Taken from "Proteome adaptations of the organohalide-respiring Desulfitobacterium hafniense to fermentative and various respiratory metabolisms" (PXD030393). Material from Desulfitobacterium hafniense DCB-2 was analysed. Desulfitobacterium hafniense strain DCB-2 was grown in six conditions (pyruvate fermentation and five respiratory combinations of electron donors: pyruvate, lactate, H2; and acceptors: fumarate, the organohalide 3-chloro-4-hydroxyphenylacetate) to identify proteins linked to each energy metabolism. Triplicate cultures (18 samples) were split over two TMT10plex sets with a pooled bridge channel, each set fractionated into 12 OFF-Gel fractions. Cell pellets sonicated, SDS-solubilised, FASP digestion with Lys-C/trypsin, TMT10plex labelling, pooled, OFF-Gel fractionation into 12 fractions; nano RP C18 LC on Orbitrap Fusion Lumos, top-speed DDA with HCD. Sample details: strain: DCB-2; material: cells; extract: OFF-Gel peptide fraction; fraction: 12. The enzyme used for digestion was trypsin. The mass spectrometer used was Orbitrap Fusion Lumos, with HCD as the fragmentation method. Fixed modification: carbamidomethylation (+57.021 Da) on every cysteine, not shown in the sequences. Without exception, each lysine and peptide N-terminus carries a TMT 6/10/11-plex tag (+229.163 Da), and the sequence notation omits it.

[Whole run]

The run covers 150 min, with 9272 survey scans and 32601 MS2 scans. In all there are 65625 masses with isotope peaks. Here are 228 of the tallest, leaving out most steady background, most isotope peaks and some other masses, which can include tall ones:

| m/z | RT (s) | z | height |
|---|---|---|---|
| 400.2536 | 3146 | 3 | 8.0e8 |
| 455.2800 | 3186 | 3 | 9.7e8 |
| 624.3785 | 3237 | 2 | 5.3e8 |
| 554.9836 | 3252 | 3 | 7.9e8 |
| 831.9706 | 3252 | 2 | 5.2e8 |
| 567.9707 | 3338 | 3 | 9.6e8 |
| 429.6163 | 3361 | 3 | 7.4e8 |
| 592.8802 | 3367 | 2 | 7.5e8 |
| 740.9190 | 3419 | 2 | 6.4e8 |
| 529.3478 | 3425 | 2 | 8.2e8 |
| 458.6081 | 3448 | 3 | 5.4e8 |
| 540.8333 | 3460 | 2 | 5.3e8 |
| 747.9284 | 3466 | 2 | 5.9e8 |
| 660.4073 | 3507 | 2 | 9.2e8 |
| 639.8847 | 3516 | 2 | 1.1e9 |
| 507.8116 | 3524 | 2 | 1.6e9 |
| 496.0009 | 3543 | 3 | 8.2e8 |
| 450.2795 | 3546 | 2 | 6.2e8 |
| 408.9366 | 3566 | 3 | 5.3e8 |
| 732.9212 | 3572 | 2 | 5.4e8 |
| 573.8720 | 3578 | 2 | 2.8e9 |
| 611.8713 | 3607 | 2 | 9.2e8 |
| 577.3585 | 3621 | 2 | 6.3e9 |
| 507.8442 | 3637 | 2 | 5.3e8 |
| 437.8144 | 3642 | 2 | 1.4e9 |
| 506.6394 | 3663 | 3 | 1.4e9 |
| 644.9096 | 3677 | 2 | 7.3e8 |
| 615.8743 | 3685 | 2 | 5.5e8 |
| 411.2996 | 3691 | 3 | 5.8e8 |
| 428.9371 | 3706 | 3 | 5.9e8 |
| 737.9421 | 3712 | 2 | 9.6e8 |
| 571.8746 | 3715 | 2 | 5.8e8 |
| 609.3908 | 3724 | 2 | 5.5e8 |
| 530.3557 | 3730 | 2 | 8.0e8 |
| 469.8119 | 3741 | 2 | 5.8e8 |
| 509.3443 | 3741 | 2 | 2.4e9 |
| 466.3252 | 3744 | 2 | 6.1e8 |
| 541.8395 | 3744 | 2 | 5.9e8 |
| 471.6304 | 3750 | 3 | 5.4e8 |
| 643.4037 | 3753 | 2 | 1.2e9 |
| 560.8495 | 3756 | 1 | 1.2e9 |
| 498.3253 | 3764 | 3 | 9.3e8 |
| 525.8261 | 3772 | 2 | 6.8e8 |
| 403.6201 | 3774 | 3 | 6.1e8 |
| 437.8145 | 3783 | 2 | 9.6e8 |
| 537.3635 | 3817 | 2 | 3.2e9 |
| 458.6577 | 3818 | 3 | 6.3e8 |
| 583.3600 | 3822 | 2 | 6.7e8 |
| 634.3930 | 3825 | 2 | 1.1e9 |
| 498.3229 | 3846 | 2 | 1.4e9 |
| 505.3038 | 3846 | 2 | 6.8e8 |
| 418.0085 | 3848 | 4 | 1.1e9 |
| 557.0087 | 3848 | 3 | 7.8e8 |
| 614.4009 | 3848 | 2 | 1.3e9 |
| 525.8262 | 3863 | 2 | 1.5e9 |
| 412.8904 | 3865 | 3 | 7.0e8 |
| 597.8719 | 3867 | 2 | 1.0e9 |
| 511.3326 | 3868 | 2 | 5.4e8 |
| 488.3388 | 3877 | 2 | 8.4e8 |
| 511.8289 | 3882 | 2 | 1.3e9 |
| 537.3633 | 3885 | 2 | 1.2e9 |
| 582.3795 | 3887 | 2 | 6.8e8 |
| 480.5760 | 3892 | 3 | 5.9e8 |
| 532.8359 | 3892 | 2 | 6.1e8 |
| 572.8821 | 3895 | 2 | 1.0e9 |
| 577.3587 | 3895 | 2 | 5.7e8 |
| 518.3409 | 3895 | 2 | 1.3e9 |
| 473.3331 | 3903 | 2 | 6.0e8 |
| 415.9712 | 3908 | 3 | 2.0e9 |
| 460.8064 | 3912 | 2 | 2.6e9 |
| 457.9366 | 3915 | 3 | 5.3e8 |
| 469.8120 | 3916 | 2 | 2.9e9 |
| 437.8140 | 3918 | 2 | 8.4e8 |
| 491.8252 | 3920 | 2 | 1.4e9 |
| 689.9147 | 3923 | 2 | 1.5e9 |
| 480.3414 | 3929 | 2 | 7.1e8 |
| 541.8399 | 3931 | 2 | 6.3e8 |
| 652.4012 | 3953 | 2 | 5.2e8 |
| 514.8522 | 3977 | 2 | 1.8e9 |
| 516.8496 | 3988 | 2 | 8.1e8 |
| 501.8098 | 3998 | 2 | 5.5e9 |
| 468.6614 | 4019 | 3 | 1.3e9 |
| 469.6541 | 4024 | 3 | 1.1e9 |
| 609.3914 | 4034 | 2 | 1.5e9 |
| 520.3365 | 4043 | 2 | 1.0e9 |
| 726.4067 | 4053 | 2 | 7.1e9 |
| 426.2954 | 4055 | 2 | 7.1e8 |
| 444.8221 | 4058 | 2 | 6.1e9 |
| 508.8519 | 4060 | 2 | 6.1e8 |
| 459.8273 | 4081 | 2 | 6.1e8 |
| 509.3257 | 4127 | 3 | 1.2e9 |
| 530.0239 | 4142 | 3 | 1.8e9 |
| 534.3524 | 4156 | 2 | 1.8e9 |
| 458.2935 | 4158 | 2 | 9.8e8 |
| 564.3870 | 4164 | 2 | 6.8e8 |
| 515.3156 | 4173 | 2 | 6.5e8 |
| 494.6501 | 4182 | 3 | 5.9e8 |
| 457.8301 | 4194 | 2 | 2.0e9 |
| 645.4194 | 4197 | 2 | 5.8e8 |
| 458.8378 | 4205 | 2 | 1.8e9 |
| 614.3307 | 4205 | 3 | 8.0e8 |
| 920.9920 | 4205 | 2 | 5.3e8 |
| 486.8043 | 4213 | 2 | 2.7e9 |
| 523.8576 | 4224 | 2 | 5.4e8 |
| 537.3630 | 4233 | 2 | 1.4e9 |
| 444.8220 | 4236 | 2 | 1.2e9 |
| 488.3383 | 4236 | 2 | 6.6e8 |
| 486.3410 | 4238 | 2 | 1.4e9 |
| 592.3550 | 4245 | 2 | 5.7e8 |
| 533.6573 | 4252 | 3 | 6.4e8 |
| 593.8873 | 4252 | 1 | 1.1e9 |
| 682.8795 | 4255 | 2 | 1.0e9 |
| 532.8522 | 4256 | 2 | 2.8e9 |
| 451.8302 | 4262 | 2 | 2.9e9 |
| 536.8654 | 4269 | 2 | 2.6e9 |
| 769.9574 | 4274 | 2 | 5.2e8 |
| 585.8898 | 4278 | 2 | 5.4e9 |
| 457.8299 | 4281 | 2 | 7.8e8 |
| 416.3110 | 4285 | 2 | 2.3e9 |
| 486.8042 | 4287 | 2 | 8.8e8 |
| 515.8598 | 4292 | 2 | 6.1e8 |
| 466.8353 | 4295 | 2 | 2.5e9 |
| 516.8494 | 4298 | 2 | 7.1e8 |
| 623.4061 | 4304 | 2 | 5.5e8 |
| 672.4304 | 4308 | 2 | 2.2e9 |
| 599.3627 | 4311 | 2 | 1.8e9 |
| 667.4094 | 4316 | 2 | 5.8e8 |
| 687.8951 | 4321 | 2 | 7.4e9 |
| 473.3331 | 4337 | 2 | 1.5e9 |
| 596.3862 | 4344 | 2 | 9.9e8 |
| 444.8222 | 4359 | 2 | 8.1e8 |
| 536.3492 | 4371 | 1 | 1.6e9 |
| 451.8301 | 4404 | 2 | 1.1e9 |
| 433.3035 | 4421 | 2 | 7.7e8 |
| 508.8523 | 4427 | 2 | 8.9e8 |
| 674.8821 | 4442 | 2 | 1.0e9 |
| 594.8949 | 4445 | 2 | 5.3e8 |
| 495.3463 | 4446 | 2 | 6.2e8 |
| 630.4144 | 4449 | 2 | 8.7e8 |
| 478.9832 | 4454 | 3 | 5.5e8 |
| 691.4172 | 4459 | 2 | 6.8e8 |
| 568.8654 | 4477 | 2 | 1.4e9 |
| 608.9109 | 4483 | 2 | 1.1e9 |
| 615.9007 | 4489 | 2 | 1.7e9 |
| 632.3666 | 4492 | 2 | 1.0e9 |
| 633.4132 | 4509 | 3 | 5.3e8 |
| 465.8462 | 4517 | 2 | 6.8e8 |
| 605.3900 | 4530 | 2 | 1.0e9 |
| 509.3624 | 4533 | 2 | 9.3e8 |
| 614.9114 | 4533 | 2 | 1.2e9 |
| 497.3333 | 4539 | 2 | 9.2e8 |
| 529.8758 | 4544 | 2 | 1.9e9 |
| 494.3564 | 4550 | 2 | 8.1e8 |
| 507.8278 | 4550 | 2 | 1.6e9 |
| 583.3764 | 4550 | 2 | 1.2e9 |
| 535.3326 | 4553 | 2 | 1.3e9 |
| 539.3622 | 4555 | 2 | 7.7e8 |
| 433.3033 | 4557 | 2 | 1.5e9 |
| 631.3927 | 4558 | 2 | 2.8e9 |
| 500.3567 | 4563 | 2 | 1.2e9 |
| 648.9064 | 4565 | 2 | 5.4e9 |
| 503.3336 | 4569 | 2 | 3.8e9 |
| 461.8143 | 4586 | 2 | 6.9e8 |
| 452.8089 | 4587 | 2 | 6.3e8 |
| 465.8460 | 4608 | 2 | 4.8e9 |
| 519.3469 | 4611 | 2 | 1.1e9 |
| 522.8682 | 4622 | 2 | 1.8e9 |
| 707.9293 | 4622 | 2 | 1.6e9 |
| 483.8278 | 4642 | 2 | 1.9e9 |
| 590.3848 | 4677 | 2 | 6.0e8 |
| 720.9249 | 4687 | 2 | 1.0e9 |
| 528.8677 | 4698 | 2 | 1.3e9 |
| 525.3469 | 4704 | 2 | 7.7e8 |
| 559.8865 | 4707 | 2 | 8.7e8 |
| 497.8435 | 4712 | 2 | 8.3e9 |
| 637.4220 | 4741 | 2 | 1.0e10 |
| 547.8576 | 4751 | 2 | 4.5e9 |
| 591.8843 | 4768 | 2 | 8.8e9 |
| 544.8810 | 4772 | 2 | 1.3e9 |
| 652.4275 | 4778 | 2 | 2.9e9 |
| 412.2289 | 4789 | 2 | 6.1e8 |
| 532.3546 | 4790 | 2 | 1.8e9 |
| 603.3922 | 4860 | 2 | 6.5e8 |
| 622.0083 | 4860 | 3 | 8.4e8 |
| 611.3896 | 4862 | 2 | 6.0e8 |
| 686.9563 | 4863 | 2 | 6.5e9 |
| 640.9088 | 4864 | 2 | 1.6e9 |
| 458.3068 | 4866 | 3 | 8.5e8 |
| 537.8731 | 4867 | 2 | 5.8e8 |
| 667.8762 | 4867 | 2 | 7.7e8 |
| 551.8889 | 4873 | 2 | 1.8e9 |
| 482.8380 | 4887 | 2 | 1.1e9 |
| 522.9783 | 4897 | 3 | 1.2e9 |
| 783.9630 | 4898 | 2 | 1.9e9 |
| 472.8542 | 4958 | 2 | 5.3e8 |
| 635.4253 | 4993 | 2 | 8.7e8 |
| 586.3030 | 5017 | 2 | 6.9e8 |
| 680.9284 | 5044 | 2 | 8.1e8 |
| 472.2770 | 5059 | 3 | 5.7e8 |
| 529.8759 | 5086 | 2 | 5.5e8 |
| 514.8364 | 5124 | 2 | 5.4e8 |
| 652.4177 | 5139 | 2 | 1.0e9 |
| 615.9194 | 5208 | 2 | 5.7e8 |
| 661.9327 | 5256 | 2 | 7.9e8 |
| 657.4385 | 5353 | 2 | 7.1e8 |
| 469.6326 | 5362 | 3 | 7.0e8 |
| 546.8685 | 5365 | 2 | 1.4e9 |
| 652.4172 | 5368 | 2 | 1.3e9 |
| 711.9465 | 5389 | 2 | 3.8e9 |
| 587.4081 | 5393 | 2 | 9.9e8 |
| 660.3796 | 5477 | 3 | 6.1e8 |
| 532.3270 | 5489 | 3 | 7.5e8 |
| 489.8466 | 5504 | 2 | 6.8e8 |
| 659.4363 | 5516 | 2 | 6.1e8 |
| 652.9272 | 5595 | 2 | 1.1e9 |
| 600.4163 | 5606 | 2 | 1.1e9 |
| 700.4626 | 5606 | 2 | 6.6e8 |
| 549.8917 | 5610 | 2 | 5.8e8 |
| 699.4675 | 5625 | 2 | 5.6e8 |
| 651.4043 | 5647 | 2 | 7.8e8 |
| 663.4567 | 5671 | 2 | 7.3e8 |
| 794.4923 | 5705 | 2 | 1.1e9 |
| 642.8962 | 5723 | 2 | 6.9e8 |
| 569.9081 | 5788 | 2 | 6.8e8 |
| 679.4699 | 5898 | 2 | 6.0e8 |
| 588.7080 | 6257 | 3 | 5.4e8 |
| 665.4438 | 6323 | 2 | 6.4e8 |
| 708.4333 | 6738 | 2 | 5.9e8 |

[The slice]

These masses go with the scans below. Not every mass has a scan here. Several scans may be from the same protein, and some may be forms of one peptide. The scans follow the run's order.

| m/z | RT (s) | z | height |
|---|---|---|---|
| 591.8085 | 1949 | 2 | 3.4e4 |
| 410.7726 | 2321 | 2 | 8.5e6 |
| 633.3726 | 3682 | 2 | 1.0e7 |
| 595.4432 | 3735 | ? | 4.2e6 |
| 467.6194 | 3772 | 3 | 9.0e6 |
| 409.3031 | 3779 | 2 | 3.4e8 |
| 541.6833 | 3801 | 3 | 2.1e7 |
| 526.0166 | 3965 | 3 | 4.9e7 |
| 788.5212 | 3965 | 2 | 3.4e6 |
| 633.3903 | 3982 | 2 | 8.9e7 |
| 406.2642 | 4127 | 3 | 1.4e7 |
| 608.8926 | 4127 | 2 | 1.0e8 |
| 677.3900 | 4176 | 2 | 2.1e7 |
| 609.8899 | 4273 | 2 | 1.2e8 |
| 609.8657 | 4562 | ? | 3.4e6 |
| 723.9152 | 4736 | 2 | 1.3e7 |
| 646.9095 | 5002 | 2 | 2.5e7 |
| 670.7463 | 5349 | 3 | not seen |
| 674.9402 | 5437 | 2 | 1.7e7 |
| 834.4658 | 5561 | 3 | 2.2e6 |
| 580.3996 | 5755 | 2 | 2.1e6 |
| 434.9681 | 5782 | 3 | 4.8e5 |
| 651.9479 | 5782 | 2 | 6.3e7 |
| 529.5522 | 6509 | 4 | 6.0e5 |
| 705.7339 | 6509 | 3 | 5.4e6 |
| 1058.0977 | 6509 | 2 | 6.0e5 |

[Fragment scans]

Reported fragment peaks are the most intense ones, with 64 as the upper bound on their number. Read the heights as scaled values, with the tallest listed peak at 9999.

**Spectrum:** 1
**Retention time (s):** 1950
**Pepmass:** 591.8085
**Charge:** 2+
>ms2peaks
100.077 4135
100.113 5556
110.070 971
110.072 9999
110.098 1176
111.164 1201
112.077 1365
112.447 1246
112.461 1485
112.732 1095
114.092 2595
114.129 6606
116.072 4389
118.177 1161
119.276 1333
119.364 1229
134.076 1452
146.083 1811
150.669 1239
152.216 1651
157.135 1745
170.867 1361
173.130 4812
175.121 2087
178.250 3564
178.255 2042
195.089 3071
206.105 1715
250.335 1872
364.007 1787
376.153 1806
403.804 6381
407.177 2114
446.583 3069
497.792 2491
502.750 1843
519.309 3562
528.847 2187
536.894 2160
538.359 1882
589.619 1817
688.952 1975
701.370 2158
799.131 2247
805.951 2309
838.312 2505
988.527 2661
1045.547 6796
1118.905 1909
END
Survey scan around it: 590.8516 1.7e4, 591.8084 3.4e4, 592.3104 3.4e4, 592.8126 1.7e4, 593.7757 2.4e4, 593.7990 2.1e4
Call: unidentified

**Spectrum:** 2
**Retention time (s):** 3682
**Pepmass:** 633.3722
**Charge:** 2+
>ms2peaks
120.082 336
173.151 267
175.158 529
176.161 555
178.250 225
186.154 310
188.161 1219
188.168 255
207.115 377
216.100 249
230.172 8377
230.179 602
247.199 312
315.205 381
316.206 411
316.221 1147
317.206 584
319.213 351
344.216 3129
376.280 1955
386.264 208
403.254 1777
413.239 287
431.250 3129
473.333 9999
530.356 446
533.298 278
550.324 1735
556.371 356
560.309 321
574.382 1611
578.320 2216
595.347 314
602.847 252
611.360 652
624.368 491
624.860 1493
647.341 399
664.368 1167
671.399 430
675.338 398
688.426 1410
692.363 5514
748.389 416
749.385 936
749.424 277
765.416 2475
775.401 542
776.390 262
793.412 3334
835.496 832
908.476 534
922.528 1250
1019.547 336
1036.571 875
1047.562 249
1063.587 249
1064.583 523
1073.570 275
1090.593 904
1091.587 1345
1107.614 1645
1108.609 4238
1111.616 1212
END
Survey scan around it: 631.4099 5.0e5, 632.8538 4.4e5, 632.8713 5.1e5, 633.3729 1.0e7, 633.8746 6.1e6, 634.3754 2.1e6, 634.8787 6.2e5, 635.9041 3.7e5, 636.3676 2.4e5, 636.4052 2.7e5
Call: NSFNTPK
Conf.: 0.99
Runners-up: none
Source protein: Uncharacterized protein (Dhaf_3064, B8G026)
Fragment ions:
120.08: imm F
216.10: internal NT
230.17: whole tag
316.22: a1
344.22: b1
376.28: y1
403.25: a2
413.24: b2-H2O
431.25: b2
473.33: y2
550.32: a3
556.37: y3-H2O
560.31: b3-H2O
574.38: y3
578.32: b3
624.37: parent-H2O++
624.86: parent-NH3++
664.37: a4
671.40: y4-NH3
675.34: b4-NH3
688.43: y4
692.36: b4
765.42: a5
775.40: b5-H2O
776.39: b5-NH3
793.41: b5
835.50: y5
922.53: y6

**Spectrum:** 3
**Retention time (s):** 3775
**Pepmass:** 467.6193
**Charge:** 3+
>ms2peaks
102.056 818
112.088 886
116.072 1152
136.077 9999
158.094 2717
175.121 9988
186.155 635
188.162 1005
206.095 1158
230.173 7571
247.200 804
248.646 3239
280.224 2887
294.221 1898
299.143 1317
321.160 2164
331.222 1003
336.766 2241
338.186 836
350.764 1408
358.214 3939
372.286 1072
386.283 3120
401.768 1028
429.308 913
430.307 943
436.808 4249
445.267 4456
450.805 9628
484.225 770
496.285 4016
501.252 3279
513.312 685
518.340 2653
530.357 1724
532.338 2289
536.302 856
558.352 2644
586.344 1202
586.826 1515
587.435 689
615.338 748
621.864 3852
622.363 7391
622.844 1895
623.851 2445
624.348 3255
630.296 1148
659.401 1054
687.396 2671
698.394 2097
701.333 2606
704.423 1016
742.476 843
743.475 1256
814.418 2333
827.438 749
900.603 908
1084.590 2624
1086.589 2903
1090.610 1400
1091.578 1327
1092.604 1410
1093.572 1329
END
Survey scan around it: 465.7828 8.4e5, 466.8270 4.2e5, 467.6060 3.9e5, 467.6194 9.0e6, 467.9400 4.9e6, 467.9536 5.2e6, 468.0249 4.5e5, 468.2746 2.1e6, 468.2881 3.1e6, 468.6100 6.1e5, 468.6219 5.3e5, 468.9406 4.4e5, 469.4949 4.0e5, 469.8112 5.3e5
Call: KIAEYYR
Conf.: 0.99
Runners-up: none
Source protein: Precorrin-6y C5,15-methyltransferase (Decarboxylating), CbiE subunit (Dhaf_1296, B8G234)
Fragment ions:
102.06: imm E
112.09: imm R-NH3
136.08: imm Y
158.09: y1-NH3
175.12: y1
230.17: whole tag
294.22: b1++
321.16: y2-NH3
338.19: y2
350.76: b2++
386.28: b3++
450.81: b4++
484.23: y3-NH3
501.25: y3
532.34: b5++
587.44: b1
630.30: y4
701.33: y5
814.42: y6
900.60: b4

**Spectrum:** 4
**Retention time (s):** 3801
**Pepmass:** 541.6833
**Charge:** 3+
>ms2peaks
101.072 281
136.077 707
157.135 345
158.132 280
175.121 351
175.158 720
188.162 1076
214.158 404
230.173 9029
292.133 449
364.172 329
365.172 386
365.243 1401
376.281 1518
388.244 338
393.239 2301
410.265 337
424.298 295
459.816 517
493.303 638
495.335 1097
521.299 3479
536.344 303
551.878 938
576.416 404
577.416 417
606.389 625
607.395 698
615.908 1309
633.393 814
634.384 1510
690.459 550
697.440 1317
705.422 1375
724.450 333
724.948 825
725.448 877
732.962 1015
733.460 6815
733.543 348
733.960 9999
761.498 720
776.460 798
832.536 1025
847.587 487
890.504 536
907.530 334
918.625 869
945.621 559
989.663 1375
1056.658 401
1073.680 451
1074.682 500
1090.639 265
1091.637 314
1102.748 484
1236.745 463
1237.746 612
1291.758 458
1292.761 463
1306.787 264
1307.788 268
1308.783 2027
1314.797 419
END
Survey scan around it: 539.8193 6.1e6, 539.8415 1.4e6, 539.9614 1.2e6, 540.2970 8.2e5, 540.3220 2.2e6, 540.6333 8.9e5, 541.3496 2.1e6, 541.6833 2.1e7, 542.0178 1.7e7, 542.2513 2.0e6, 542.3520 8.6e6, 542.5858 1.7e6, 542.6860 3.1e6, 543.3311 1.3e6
Call: YQIAANKK
Conf.: 0.99
Runners-up: none
Source protein: Extracellular solute-binding protein family 5 (Dhaf_0337, B8G0Y5)
Fragment ions:
101.07: imm Q
136.08: imm Y
230.17: whole tag
365.24: a1
376.28: y1
393.24: b1
424.30: y3++
459.82: y4++
493.30: a2
495.34: y5++
521.30: b2
551.88: y6++
606.39: a3
607.40: y7-NH3++
615.91: y7++
634.38: b3
705.42: b4
733.54: y2
776.46: b5
847.59: y3
890.50: b6
918.63: y4
989.66: y5
1102.75: y6

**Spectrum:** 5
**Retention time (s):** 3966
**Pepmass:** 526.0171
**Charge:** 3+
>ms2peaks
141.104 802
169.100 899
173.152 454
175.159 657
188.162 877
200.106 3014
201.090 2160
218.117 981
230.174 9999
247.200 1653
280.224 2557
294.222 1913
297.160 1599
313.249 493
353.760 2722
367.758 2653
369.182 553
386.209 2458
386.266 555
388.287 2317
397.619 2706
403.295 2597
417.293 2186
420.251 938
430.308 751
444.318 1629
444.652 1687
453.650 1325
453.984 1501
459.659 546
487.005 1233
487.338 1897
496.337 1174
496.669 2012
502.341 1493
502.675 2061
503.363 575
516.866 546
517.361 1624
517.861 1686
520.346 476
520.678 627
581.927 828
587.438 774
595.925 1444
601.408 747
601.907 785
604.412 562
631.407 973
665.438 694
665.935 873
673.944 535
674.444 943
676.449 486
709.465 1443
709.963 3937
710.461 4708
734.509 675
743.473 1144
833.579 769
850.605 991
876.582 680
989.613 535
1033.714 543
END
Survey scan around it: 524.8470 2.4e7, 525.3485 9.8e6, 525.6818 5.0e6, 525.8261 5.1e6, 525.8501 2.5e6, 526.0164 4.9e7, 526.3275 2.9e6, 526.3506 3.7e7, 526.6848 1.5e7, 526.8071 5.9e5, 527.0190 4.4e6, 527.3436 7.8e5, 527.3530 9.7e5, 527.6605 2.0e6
Call: KFVKPAQA
Conf.: 0.98
Runners-up: none
Source protein: Uncharacterized protein (Dhaf_3064, B8G026)
Fragment ions:
200.11: y2-H2O
201.09: y2-NH3
218.12: y2
230.17: whole tag
294.22: b1++
367.76: b2++
369.18: y4-NH3
386.21: y4
417.29: b3++
520.35: parent-NH3+++
520.68: parent-NH3+++ M+1
587.44: b1
595.93: b4++
734.51: b2
743.47: y5
833.58: b3
989.61: y7

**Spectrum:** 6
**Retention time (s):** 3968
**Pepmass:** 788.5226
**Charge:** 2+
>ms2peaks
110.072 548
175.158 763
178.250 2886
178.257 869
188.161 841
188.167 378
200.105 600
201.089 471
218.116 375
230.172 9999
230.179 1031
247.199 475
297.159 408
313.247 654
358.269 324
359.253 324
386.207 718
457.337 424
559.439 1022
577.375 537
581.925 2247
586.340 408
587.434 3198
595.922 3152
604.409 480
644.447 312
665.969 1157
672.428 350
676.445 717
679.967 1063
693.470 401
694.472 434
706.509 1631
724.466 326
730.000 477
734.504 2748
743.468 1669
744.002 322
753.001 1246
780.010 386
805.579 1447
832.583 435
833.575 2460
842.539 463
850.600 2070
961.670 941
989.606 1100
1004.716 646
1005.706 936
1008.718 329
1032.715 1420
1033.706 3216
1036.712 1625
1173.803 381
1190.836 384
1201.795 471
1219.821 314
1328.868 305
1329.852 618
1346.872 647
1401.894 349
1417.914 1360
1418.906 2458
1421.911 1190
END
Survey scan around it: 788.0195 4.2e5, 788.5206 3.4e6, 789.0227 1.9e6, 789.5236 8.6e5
Same neutral mass as scan 5, in a different charge state and at about the same time. Shared peaks include scan 5's b1, b2, b3, b4++, y2, y4, y5 and y7.
Call: KFVKPAQA
Conf.: 0.99
Runners-up: none
Source protein: Uncharacterized protein (Dhaf_3064, B8G026)
Fragment ions:
200.11: y2-H2O
201.09: y2-NH3
218.12: y2
230.17: whole tag
297.16: internal PAQ
386.21: y4
559.44: a1
587.43: b1
595.92: b4++
604.41: internal FVK
644.45: b5++
679.97: b6++
706.51: a2
734.50: b2
743.47: y5
744.00: b7++
780.01: parent-NH3++
805.58: a3
833.58: b3
842.54: y6
989.61: y7
1173.80: b4-NH3
1190.84: b4

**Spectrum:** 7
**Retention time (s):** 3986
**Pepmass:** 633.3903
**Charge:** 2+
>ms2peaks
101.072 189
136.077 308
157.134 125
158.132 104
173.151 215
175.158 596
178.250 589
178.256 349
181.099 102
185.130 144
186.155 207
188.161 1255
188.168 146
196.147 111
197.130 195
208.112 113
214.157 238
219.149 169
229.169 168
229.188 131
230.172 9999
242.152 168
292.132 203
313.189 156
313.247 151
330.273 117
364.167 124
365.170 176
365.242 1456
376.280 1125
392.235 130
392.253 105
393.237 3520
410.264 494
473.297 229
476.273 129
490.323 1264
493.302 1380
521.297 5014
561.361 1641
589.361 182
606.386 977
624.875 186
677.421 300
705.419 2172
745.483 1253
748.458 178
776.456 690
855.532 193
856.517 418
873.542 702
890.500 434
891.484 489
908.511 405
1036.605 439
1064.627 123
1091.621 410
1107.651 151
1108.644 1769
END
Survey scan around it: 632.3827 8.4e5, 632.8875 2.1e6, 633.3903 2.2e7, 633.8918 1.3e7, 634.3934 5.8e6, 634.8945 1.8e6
Against scan 4, the neutral mass is about 357.26 Da lighter. Recurring here: scan 4's b1, b2, b4, b5, b6 and y1. Shifted by that mass: that scan's y3 to 490.32 (y2 here), y4 to 561.36 (y3 here), y6 to 745.48 (y5 here).
Call: YQIAANK
Conf.: 0.98
Runners-up: none
Source protein: Extracellular solute-binding protein family 5 (Dhaf_0337, B8G0Y5)
Fragment ions:
101.07: imm Q
136.08: imm Y
157.13: internal IA-CO
185.13: internal IA
214.16: internal QI-CO
230.17: whole tag
242.15: internal QI
313.19: internal QIA
365.24: a1
376.28: y1
393.24: b1
473.30: y2-NH3
490.32: y2
493.30: a2
521.30: b2
561.36: y3
606.39: a3
624.88: parent-NH3++
677.42: a4
705.42: b4
745.48: y5
748.46: a5
776.46: b5
856.52: y6-NH3
873.54: y6
890.50: b6

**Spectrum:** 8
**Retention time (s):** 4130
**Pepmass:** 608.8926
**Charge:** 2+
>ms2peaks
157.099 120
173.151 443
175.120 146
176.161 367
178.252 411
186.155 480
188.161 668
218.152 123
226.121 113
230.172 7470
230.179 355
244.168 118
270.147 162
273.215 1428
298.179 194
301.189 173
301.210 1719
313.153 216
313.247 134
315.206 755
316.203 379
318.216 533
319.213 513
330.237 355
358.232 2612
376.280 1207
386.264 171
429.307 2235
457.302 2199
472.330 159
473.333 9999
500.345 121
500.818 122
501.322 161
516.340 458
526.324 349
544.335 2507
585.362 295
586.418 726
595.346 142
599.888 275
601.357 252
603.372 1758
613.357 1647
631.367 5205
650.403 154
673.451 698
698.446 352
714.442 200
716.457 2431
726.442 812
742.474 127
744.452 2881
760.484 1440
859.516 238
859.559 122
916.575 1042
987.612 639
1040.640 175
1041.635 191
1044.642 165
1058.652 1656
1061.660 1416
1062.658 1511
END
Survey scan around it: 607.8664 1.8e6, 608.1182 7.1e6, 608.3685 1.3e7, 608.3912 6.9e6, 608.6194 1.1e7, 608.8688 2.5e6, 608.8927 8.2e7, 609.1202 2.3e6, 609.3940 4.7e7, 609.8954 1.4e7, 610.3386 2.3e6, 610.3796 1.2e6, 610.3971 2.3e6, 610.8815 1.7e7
Call: AGVSSLPK
Conf.: 0.99
Runners-up: none
Source protein: Swt1-like HEPN domain-containing protein (Dhaf_0639, B8FV58)
Fragment ions:
157.10: internal GV
230.17: whole tag
273.22: a1
298.18: internal SLP
301.21: b1
330.24: a2
358.23: b2
376.28: y1
429.31: a3
457.30: b3
473.33: y2
516.34: a4
526.32: b4-H2O
544.34: b4
586.42: y3
599.89: parent-H2O++
603.37: a5
613.36: b5-H2O
631.37: b5
673.45: y4
716.46: a6
726.44: b6-H2O
742.47: y5-H2O
744.45: b6
760.48: y5
859.56: y6
916.58: y7

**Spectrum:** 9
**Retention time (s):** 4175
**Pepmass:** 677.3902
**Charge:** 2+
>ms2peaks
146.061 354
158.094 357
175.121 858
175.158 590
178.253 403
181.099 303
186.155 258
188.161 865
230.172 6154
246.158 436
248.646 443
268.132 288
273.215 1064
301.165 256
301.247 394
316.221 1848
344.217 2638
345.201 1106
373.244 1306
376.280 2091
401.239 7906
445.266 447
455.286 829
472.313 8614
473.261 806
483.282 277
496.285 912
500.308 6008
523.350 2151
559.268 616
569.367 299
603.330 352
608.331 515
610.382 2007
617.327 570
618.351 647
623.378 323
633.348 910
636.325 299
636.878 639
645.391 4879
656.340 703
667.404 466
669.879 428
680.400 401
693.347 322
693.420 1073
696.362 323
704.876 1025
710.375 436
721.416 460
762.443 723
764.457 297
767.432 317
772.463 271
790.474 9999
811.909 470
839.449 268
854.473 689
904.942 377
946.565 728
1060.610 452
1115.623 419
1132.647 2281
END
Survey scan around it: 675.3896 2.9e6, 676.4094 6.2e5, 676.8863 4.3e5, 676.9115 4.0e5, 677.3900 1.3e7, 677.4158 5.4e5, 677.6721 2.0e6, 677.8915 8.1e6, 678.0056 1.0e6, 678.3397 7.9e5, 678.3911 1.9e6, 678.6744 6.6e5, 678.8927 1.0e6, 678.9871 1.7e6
Call: NGVPM[Oxidation]SFK
Conf.: 0.80
Runners-up: none
Source protein: Extracellular solute-binding protein family 5 (Dhaf_0337, B8G0Y5), if the peptide is right
Fragment ions:
230.17: whole tag
316.22: a1
344.22: b1
373.24: a2
376.28: y1
401.24: b2
472.31: a3
483.28: b3-NH3
500.31: b3
523.35: y2
610.38: y3
645.39: parent-CH4SO++
680.40: b5-CH4SO
693.42: y4-CH4SO
767.43: b6-CH4SO
790.47: y5-CH4SO
854.47: y5
946.57: y7-CH4SO

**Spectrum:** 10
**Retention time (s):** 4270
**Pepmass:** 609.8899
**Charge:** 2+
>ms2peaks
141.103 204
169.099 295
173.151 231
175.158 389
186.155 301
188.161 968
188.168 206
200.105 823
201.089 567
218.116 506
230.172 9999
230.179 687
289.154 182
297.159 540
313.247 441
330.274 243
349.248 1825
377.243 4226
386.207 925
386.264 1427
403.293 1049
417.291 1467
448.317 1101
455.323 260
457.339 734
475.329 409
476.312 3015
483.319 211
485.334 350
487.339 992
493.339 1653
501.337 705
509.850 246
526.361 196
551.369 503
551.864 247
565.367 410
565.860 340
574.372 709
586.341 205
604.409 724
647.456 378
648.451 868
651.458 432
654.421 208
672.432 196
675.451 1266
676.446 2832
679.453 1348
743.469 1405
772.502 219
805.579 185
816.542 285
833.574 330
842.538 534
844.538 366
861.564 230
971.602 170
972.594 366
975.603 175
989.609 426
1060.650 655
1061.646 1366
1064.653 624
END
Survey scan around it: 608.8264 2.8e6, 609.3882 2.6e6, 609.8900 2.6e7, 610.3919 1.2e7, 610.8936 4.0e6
Against scan 5, this peptide measures about 357.26 Da lighter. Shared peaks include scan 5's y2, y4 and y5. Moved by the same mass: that scan's b2 to 377.24 (b1 here), b3 to 476.31 (b2 here).
Call: FVKPAQA
Conf.: 0.99
Runners-up: none
Source protein: Uncharacterized protein (Dhaf_3064, B8G026)
Fragment ions:
200.11: y2-H2O
201.09: y2-NH3
218.12: y2
230.17: whole tag
289.15: y3
297.16: internal PAQ
349.25: a1
377.24: b1
386.21: y4
448.32: a2
476.31: b2
501.34: b5++
526.36: internal KPA
565.37: b6++
654.42: internal KPAQ
743.47: y5
805.58: a3
816.54: b3-NH3
833.57: b3
842.54: y6

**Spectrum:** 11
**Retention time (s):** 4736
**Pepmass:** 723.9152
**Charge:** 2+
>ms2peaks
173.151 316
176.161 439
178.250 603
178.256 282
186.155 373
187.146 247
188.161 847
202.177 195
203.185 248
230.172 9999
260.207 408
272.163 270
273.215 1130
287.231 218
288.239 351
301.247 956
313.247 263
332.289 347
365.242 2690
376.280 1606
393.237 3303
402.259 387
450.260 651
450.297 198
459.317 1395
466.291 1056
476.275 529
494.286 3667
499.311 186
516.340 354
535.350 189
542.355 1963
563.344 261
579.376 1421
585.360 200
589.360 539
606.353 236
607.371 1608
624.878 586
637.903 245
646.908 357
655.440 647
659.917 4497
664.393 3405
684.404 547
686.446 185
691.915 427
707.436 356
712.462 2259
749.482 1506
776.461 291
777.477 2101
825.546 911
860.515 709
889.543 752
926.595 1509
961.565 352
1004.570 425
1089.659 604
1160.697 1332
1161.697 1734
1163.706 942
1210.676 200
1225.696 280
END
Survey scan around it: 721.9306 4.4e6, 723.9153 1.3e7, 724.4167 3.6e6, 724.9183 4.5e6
Call: YTIGLM[Oxidation]M[Oxidation]K
Conf.: 0.99
Runners-up: none
Source protein: Uncharacterized protein (Dhaf_0997, B8FYH0)
Fragment ions:
230.17: whole tag
272.16: internal TIG
365.24: a1
376.28: y1
393.24: b1
459.32: y2-CH4SO
466.29: a2
476.28: b2-H2O
494.29: b2
579.38: a3
589.36: b3-H2O
606.35: y3-CH4SO
607.37: b3
664.39: b4
691.92: parent-CH4SO++
749.48: a5
776.46: y5-CH4SO
777.48: b5
860.52: b6-CH4SO
889.54: y6-CH4SO

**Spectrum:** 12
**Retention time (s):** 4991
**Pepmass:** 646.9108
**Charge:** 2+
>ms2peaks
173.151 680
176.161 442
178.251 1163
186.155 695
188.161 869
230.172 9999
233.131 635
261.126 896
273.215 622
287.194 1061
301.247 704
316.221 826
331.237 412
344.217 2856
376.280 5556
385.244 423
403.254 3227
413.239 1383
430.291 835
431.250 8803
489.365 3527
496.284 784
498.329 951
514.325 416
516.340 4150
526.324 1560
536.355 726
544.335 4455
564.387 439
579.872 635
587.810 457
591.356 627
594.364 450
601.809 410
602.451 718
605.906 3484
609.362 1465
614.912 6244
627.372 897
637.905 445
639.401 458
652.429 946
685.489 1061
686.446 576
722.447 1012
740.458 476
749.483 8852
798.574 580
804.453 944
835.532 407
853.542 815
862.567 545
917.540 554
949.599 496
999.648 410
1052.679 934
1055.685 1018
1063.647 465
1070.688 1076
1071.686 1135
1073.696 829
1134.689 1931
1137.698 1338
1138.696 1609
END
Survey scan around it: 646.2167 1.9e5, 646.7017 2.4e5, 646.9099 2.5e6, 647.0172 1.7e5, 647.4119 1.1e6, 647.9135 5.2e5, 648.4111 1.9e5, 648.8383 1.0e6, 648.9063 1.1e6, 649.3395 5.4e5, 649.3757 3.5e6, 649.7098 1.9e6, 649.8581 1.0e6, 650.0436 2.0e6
Call: NSIPYLK
Conf.: 0.90
Runners-up: none
Source protein: Swt1-like HEPN domain-containing protein (Dhaf_0639, B8FV58)
Fragment ions:
230.17: whole tag
233.13: internal PY-CO
261.13: internal PY
316.22: a1
344.22: b1
376.28: y1
403.25: a2
413.24: b2-H2O
431.25: b2
489.37: y2
516.34: a3
526.32: b3-H2O
544.34: b3
637.91: parent-H2O++
652.43: y3
749.48: y4
804.45: b5
862.57: y5
917.54: b6
949.60: y6

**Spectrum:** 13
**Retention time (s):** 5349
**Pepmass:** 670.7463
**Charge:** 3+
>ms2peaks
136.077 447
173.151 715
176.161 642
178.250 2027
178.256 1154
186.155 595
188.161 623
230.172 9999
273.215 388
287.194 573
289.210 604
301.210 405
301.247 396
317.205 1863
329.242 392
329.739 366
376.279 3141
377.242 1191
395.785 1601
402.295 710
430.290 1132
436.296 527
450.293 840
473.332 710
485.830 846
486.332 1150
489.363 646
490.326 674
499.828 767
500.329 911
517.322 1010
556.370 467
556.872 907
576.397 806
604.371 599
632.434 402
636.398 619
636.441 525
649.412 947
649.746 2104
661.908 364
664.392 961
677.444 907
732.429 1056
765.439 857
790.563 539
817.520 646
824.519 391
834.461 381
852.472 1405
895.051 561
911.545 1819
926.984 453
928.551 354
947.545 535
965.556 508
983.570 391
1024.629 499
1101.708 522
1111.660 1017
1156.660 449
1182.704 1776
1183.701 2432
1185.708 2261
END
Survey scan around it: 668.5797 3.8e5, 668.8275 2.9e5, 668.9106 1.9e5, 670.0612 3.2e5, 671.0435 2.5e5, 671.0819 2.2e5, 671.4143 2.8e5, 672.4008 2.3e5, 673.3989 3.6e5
Call: FINQIM[Oxidation]LDGKK
Conf.: 0.90
Runners-up: none
Source protein: Small ribosomal subunit protein uS7 (rpsG, B8G1W2)
Fragment ions:
230.17: whole tag
376.28: y1
377.24: b1
395.79: y3++
490.33: b2
604.37: b3
649.41: parent-CH4SO+++
649.75: parent-CH4SO+++ M+1
732.43: b4
790.56: y3
928.55: b6-CH4SO
1101.71: y6-CH4SO
1156.66: b8-CH4SO

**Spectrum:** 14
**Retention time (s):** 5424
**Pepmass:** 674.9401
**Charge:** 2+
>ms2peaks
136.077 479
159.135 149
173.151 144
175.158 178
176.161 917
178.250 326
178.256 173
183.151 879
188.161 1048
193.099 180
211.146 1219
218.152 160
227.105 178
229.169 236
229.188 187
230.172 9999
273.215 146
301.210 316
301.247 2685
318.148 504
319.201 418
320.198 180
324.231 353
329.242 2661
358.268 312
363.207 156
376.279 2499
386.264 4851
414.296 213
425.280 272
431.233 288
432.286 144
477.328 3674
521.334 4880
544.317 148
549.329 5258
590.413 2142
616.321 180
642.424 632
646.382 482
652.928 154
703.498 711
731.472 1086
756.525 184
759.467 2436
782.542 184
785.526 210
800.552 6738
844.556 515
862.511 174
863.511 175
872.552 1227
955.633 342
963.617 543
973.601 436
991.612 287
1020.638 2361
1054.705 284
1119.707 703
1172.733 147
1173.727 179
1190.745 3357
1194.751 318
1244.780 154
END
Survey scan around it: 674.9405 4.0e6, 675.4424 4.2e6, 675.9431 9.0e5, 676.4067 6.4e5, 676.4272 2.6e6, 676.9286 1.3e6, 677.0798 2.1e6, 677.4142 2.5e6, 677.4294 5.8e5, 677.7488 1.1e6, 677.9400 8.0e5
Call: VGYPLITK
Conf.: 0.99
Runners-up: none
Source protein: 60 kDa chaperonin (Dhaf_0716, B8FVZ4)
Fragment ions:
136.08: imm Y
183.15: internal PL-CO
211.15: internal PL
230.17: whole tag
301.25: a1
318.15: internal GYP
324.23: internal PLI
329.24: b1
358.27: a2
376.28: y1
386.26: b2
425.28: internal PLIT
431.23: internal GYPL
477.33: y2
521.33: a3
549.33: b3
590.41: y3
646.38: b4
703.50: y4
731.47: a5
759.47: b5
782.54: y5-H2O
800.55: y5
844.56: a6
872.55: b6
963.62: y6
973.60: b7
1020.64: y7

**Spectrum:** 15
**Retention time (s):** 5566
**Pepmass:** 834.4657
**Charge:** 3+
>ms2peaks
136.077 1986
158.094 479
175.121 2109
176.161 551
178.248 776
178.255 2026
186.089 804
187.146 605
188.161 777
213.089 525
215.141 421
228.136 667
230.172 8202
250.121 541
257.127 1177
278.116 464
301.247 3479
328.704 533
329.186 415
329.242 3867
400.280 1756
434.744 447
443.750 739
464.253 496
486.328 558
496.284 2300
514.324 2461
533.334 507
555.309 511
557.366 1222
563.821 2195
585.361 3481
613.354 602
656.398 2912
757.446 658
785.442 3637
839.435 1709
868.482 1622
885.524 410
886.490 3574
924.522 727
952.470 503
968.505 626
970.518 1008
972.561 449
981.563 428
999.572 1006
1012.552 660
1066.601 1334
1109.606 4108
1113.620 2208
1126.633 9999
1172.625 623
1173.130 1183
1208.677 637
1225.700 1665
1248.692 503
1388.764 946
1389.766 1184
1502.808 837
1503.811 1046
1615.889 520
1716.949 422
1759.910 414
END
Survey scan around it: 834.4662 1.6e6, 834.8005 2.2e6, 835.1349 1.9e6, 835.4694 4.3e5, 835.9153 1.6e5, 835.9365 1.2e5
Call: unassigned

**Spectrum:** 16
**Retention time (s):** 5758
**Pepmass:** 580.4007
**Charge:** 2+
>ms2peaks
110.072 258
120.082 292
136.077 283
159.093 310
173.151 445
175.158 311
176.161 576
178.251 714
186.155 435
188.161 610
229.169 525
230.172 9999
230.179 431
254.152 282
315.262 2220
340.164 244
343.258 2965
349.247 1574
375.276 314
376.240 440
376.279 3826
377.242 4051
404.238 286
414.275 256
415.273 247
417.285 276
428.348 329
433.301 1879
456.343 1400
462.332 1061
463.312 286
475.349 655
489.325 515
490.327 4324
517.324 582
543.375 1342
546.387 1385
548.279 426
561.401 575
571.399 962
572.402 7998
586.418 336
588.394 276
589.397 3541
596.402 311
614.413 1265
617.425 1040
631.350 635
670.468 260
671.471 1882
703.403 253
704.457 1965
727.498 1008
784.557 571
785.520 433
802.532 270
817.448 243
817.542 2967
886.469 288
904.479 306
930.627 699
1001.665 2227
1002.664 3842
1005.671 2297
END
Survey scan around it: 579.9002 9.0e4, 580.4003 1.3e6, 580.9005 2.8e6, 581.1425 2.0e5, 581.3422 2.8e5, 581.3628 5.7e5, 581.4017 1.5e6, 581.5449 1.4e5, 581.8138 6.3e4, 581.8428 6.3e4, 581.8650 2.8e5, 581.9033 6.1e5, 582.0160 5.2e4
Call: ILSALGK
Conf.: 0.99
Runners-up: none
Source protein: Lytic transglycosylase catalytic (Dhaf_4119, B8FTN6)
Fragment ions:
230.17: whole tag
315.26: a1
343.26: b1
376.28: y1
428.35: a2
433.30: y2
456.34: b2
543.38: b3
546.39: y3
571.40: parent-H2O++
586.42: a4
596.40: b4-H2O
614.41: b4
617.43: y4
704.46: y5
727.50: b5
817.54: y6

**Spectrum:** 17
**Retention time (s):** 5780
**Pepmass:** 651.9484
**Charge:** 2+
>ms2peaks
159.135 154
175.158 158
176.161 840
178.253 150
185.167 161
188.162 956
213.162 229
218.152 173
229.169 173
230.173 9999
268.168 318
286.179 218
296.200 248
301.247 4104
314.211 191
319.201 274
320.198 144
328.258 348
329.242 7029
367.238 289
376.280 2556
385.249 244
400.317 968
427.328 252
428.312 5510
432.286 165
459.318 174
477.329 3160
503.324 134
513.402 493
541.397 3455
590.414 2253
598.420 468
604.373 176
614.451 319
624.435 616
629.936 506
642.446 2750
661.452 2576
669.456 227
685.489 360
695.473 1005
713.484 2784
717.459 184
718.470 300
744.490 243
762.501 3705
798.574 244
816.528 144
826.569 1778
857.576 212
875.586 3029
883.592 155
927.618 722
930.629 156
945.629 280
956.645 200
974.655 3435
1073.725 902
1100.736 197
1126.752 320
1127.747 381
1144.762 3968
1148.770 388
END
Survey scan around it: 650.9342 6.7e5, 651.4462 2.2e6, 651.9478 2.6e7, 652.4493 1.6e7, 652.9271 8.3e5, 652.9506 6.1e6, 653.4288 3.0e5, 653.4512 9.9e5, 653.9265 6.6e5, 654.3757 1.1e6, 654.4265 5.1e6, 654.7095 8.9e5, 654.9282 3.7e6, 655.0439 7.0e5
Call: VVLTALTK
Conf.: 0.99
Runners-up: none
Source protein: 60 kDa chaperonin (Dhaf_0716, B8FVZ4)
Fragment ions:
185.17: internal VL-CO
213.16: internal VL
230.17: whole tag
268.17: internal LTA-H2O
286.18: internal LTA
296.20: internal VLT-H2O
301.25: a1
314.21: internal VLT
329.24: b1
376.28: y1
385.25: internal VLTA
400.32: a2
428.31: b2
459.32: y2-H2O
477.33: y2
513.40: a3
541.40: b3
590.41: y3
614.45: a4
624.44: b4-H2O
642.45: b4
661.45: y4
685.49: a5
695.47: b5-H2O
713.48: b5
744.49: y5-H2O
762.50: y5
798.57: a6
826.57: b6
857.58: y6-H2O
875.59: y6
927.62: b7
956.65: y7-H2O
974.66: y7

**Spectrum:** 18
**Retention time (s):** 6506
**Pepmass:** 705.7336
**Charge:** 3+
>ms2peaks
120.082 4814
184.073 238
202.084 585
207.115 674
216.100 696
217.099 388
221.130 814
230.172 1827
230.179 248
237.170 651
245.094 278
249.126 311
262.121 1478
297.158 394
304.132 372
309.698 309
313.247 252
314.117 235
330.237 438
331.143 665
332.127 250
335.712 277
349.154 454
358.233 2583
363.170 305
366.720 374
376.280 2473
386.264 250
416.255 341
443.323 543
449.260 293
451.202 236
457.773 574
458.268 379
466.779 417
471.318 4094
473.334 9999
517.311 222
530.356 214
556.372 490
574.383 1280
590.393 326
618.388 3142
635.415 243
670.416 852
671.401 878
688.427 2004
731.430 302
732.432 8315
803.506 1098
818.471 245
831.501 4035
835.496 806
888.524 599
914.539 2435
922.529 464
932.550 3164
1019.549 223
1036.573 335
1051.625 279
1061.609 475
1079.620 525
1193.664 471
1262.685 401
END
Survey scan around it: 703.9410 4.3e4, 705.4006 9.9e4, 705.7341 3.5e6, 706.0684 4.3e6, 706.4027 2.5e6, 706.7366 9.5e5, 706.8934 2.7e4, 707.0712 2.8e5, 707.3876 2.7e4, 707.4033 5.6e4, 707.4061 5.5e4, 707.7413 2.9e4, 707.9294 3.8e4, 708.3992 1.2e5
Relative to scan 2, this peptide measures about 849.45 Da heavier. Recurring here: that scan's y1, y2, y3, y4, y5 and y6. Shifted by that mass: scan 2's b1 to 1193.66 (b8 here).
Call: QIFNVTFNSFNTPK
Conf.: 0.99
Runners-up: none
Source protein: Uncharacterized protein (Dhaf_3064, B8G026)
Fragment ions:
120.08: imm F
184.07: internal NS-H2O
202.08: internal NS
216.10: internal NT
221.13: internal TF-CO
230.17: whole tag
237.17: y2++
249.13: internal TF
262.12: internal FN
330.24: a1
331.14: internal FNS-H2O
335.71: y4-H2O++
349.15: internal FNS
358.23: b1
363.17: internal TFN
376.28: y1
443.32: a2
471.32: b2
473.33: y2
556.37: y3-H2O
574.38: y3
590.39: a3
618.39: b3
670.42: y4-H2O
671.40: y4-NH3
688.43: y4
732.43: b4
803.51: a5
818.47: y5-NH3
831.50: b5
835.50: y5
914.54: b6-H2O
922.53: y6
932.55: b6
1019.55: y7-NH3
1036.57: y7
1051.63: a7
1061.61: b7-H2O
1079.62: b7
1193.66: b8
1262.69: b9-H2O

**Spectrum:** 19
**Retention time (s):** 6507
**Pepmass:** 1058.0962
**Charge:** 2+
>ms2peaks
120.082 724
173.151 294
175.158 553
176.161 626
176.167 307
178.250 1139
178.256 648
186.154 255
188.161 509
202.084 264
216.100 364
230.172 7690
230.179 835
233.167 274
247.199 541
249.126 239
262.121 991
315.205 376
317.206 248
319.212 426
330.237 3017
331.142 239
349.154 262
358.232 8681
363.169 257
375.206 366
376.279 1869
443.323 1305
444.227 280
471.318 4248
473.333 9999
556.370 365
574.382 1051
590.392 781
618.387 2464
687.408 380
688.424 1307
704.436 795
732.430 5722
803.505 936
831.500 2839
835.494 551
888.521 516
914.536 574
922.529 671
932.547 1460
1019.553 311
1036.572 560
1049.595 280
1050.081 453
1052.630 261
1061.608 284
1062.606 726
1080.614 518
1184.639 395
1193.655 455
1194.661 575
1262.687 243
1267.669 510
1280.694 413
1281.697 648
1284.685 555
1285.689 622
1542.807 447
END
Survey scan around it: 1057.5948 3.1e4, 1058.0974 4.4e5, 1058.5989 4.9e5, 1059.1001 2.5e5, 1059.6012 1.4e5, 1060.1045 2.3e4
Same neutral mass as scan 18, at another charge and at about the same time. Shared peaks include that scan's b8, y1, y2, y3, y4, y5, y6 and y7.
Call: QIFNVTFNSFNTPK
Conf.: 0.99
Runners-up: none
Source protein: Uncharacterized protein (Dhaf_3064, B8G026)
Fragment ions:
120.08: imm F
202.08: internal NS
216.10: internal NT
230.17: whole tag
249.13: internal TF
262.12: internal FN
330.24: a1
331.14: internal FNS-H2O
349.15: internal FNS
358.23: b1
363.17: internal TFN
375.21: internal IFN
376.28: y1
443.32: a2
471.32: b2
473.33: y2
556.37: y3-H2O
574.38: y3
590.39: a3
618.39: b3
688.42: y4
704.44: a4
732.43: b4
803.51: a5
831.50: b5
835.49: y5
914.54: b6-H2O
922.53: y6
932.55: b6
1019.55: y7-NH3
1036.57: y7
1061.61: b7-H2O
1193.66: b8
1194.66: b8 M+1
1262.69: b9-H2O
1267.67: y9-NH3
1280.69: b9
1281.70: b9 M+1
1284.69: y9
1285.69: y9 M+1

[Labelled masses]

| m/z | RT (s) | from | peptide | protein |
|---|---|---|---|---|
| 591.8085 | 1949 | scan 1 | not assigned | - |
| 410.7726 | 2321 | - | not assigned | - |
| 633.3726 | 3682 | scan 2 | NSFNTPK | Uncharacterized protein (B8G026) |
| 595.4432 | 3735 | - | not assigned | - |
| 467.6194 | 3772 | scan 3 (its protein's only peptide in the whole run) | KIAEYYR | Precorrin-6y C5,15-methyltransferase (Decarboxylating), CbiE subunit (B8G234) (rests on one peptide) |
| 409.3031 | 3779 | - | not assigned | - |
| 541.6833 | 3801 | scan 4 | YQIAANKK | Extracellular solute-binding protein family 5 (B8G0Y5) |
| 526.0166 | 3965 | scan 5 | KFVKPAQA | Uncharacterized protein (B8G026) |
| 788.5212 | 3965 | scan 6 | KFVKPAQA | Uncharacterized protein (B8G026) |
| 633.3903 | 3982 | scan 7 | YQIAANK | Extracellular solute-binding protein family 5 (B8G0Y5) |
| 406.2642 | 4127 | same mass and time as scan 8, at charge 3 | AGVSSLPK | Swt1-like HEPN domain-containing protein (B8FV58) |
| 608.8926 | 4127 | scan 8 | AGVSSLPK | Swt1-like HEPN domain-containing protein (B8FV58) |
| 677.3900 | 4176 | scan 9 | NGVPM[Oxidation]SFK (uncertain) | Extracellular solute-binding protein family 5 (B8G0Y5), if the peptide is right |
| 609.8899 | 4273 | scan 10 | FVKPAQA | Uncharacterized protein (B8G026) |
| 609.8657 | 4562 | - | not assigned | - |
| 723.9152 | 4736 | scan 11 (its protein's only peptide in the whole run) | YTIGLM[Oxidation]M[Oxidation]K | Uncharacterized protein (B8FYH0) (rests on one peptide) |
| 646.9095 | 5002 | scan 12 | NSIPYLK | Swt1-like HEPN domain-containing protein (B8FV58) |
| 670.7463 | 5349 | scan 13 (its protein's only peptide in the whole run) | FINQIM[Oxidation]LDGKK | rpsG (rests on one peptide) |
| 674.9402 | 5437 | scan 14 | VGYPLITK | 60 kDa chaperonin (B8FVZ4) |
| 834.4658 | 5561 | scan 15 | not assigned | - |
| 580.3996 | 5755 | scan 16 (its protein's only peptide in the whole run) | ILSALGK | Lytic transglycosylase catalytic (B8FTN6) (rests on one peptide) |
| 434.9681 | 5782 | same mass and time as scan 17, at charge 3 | VVLTALTK | 60 kDa chaperonin (B8FVZ4) |
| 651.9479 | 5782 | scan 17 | VVLTALTK | 60 kDa chaperonin (B8FVZ4) |
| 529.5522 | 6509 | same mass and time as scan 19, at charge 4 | QIFNVTFNSFNTPK | Uncharacterized protein (B8G026) |
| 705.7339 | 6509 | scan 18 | QIFNVTFNSFNTPK | Uncharacterized protein (B8G026) |
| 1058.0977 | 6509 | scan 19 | QIFNVTFNSFNTPK | Uncharacterized protein (B8G026) |

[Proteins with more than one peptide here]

- Scans 2, 5, 6, 10, 18 and 19: 4 peptides of Uncharacterized protein (Dhaf_3064, B8G026). These scans cover residues 27-40 and 44-51 of its 51 residues.
- Scans 4 and 7: 2 peptides of Extracellular solute-binding protein family 5 (Dhaf_0337, B8G0Y5). These scans cover residues 492-499 of its 521 residues. Scan 9 may belong here too.
- Scans 8 and 12: 2 peptides of Swt1-like HEPN domain-containing protein (Dhaf_0639, B8FV58). These scans cover residues 298-305 and 606-612 of its 1137 residues.
- Scans 14 and 17: 2 peptides of 60 kDa chaperonin (Dhaf_0716, B8FVZ4). These scans cover residues 48-55 and 501-508 of its 541 residues.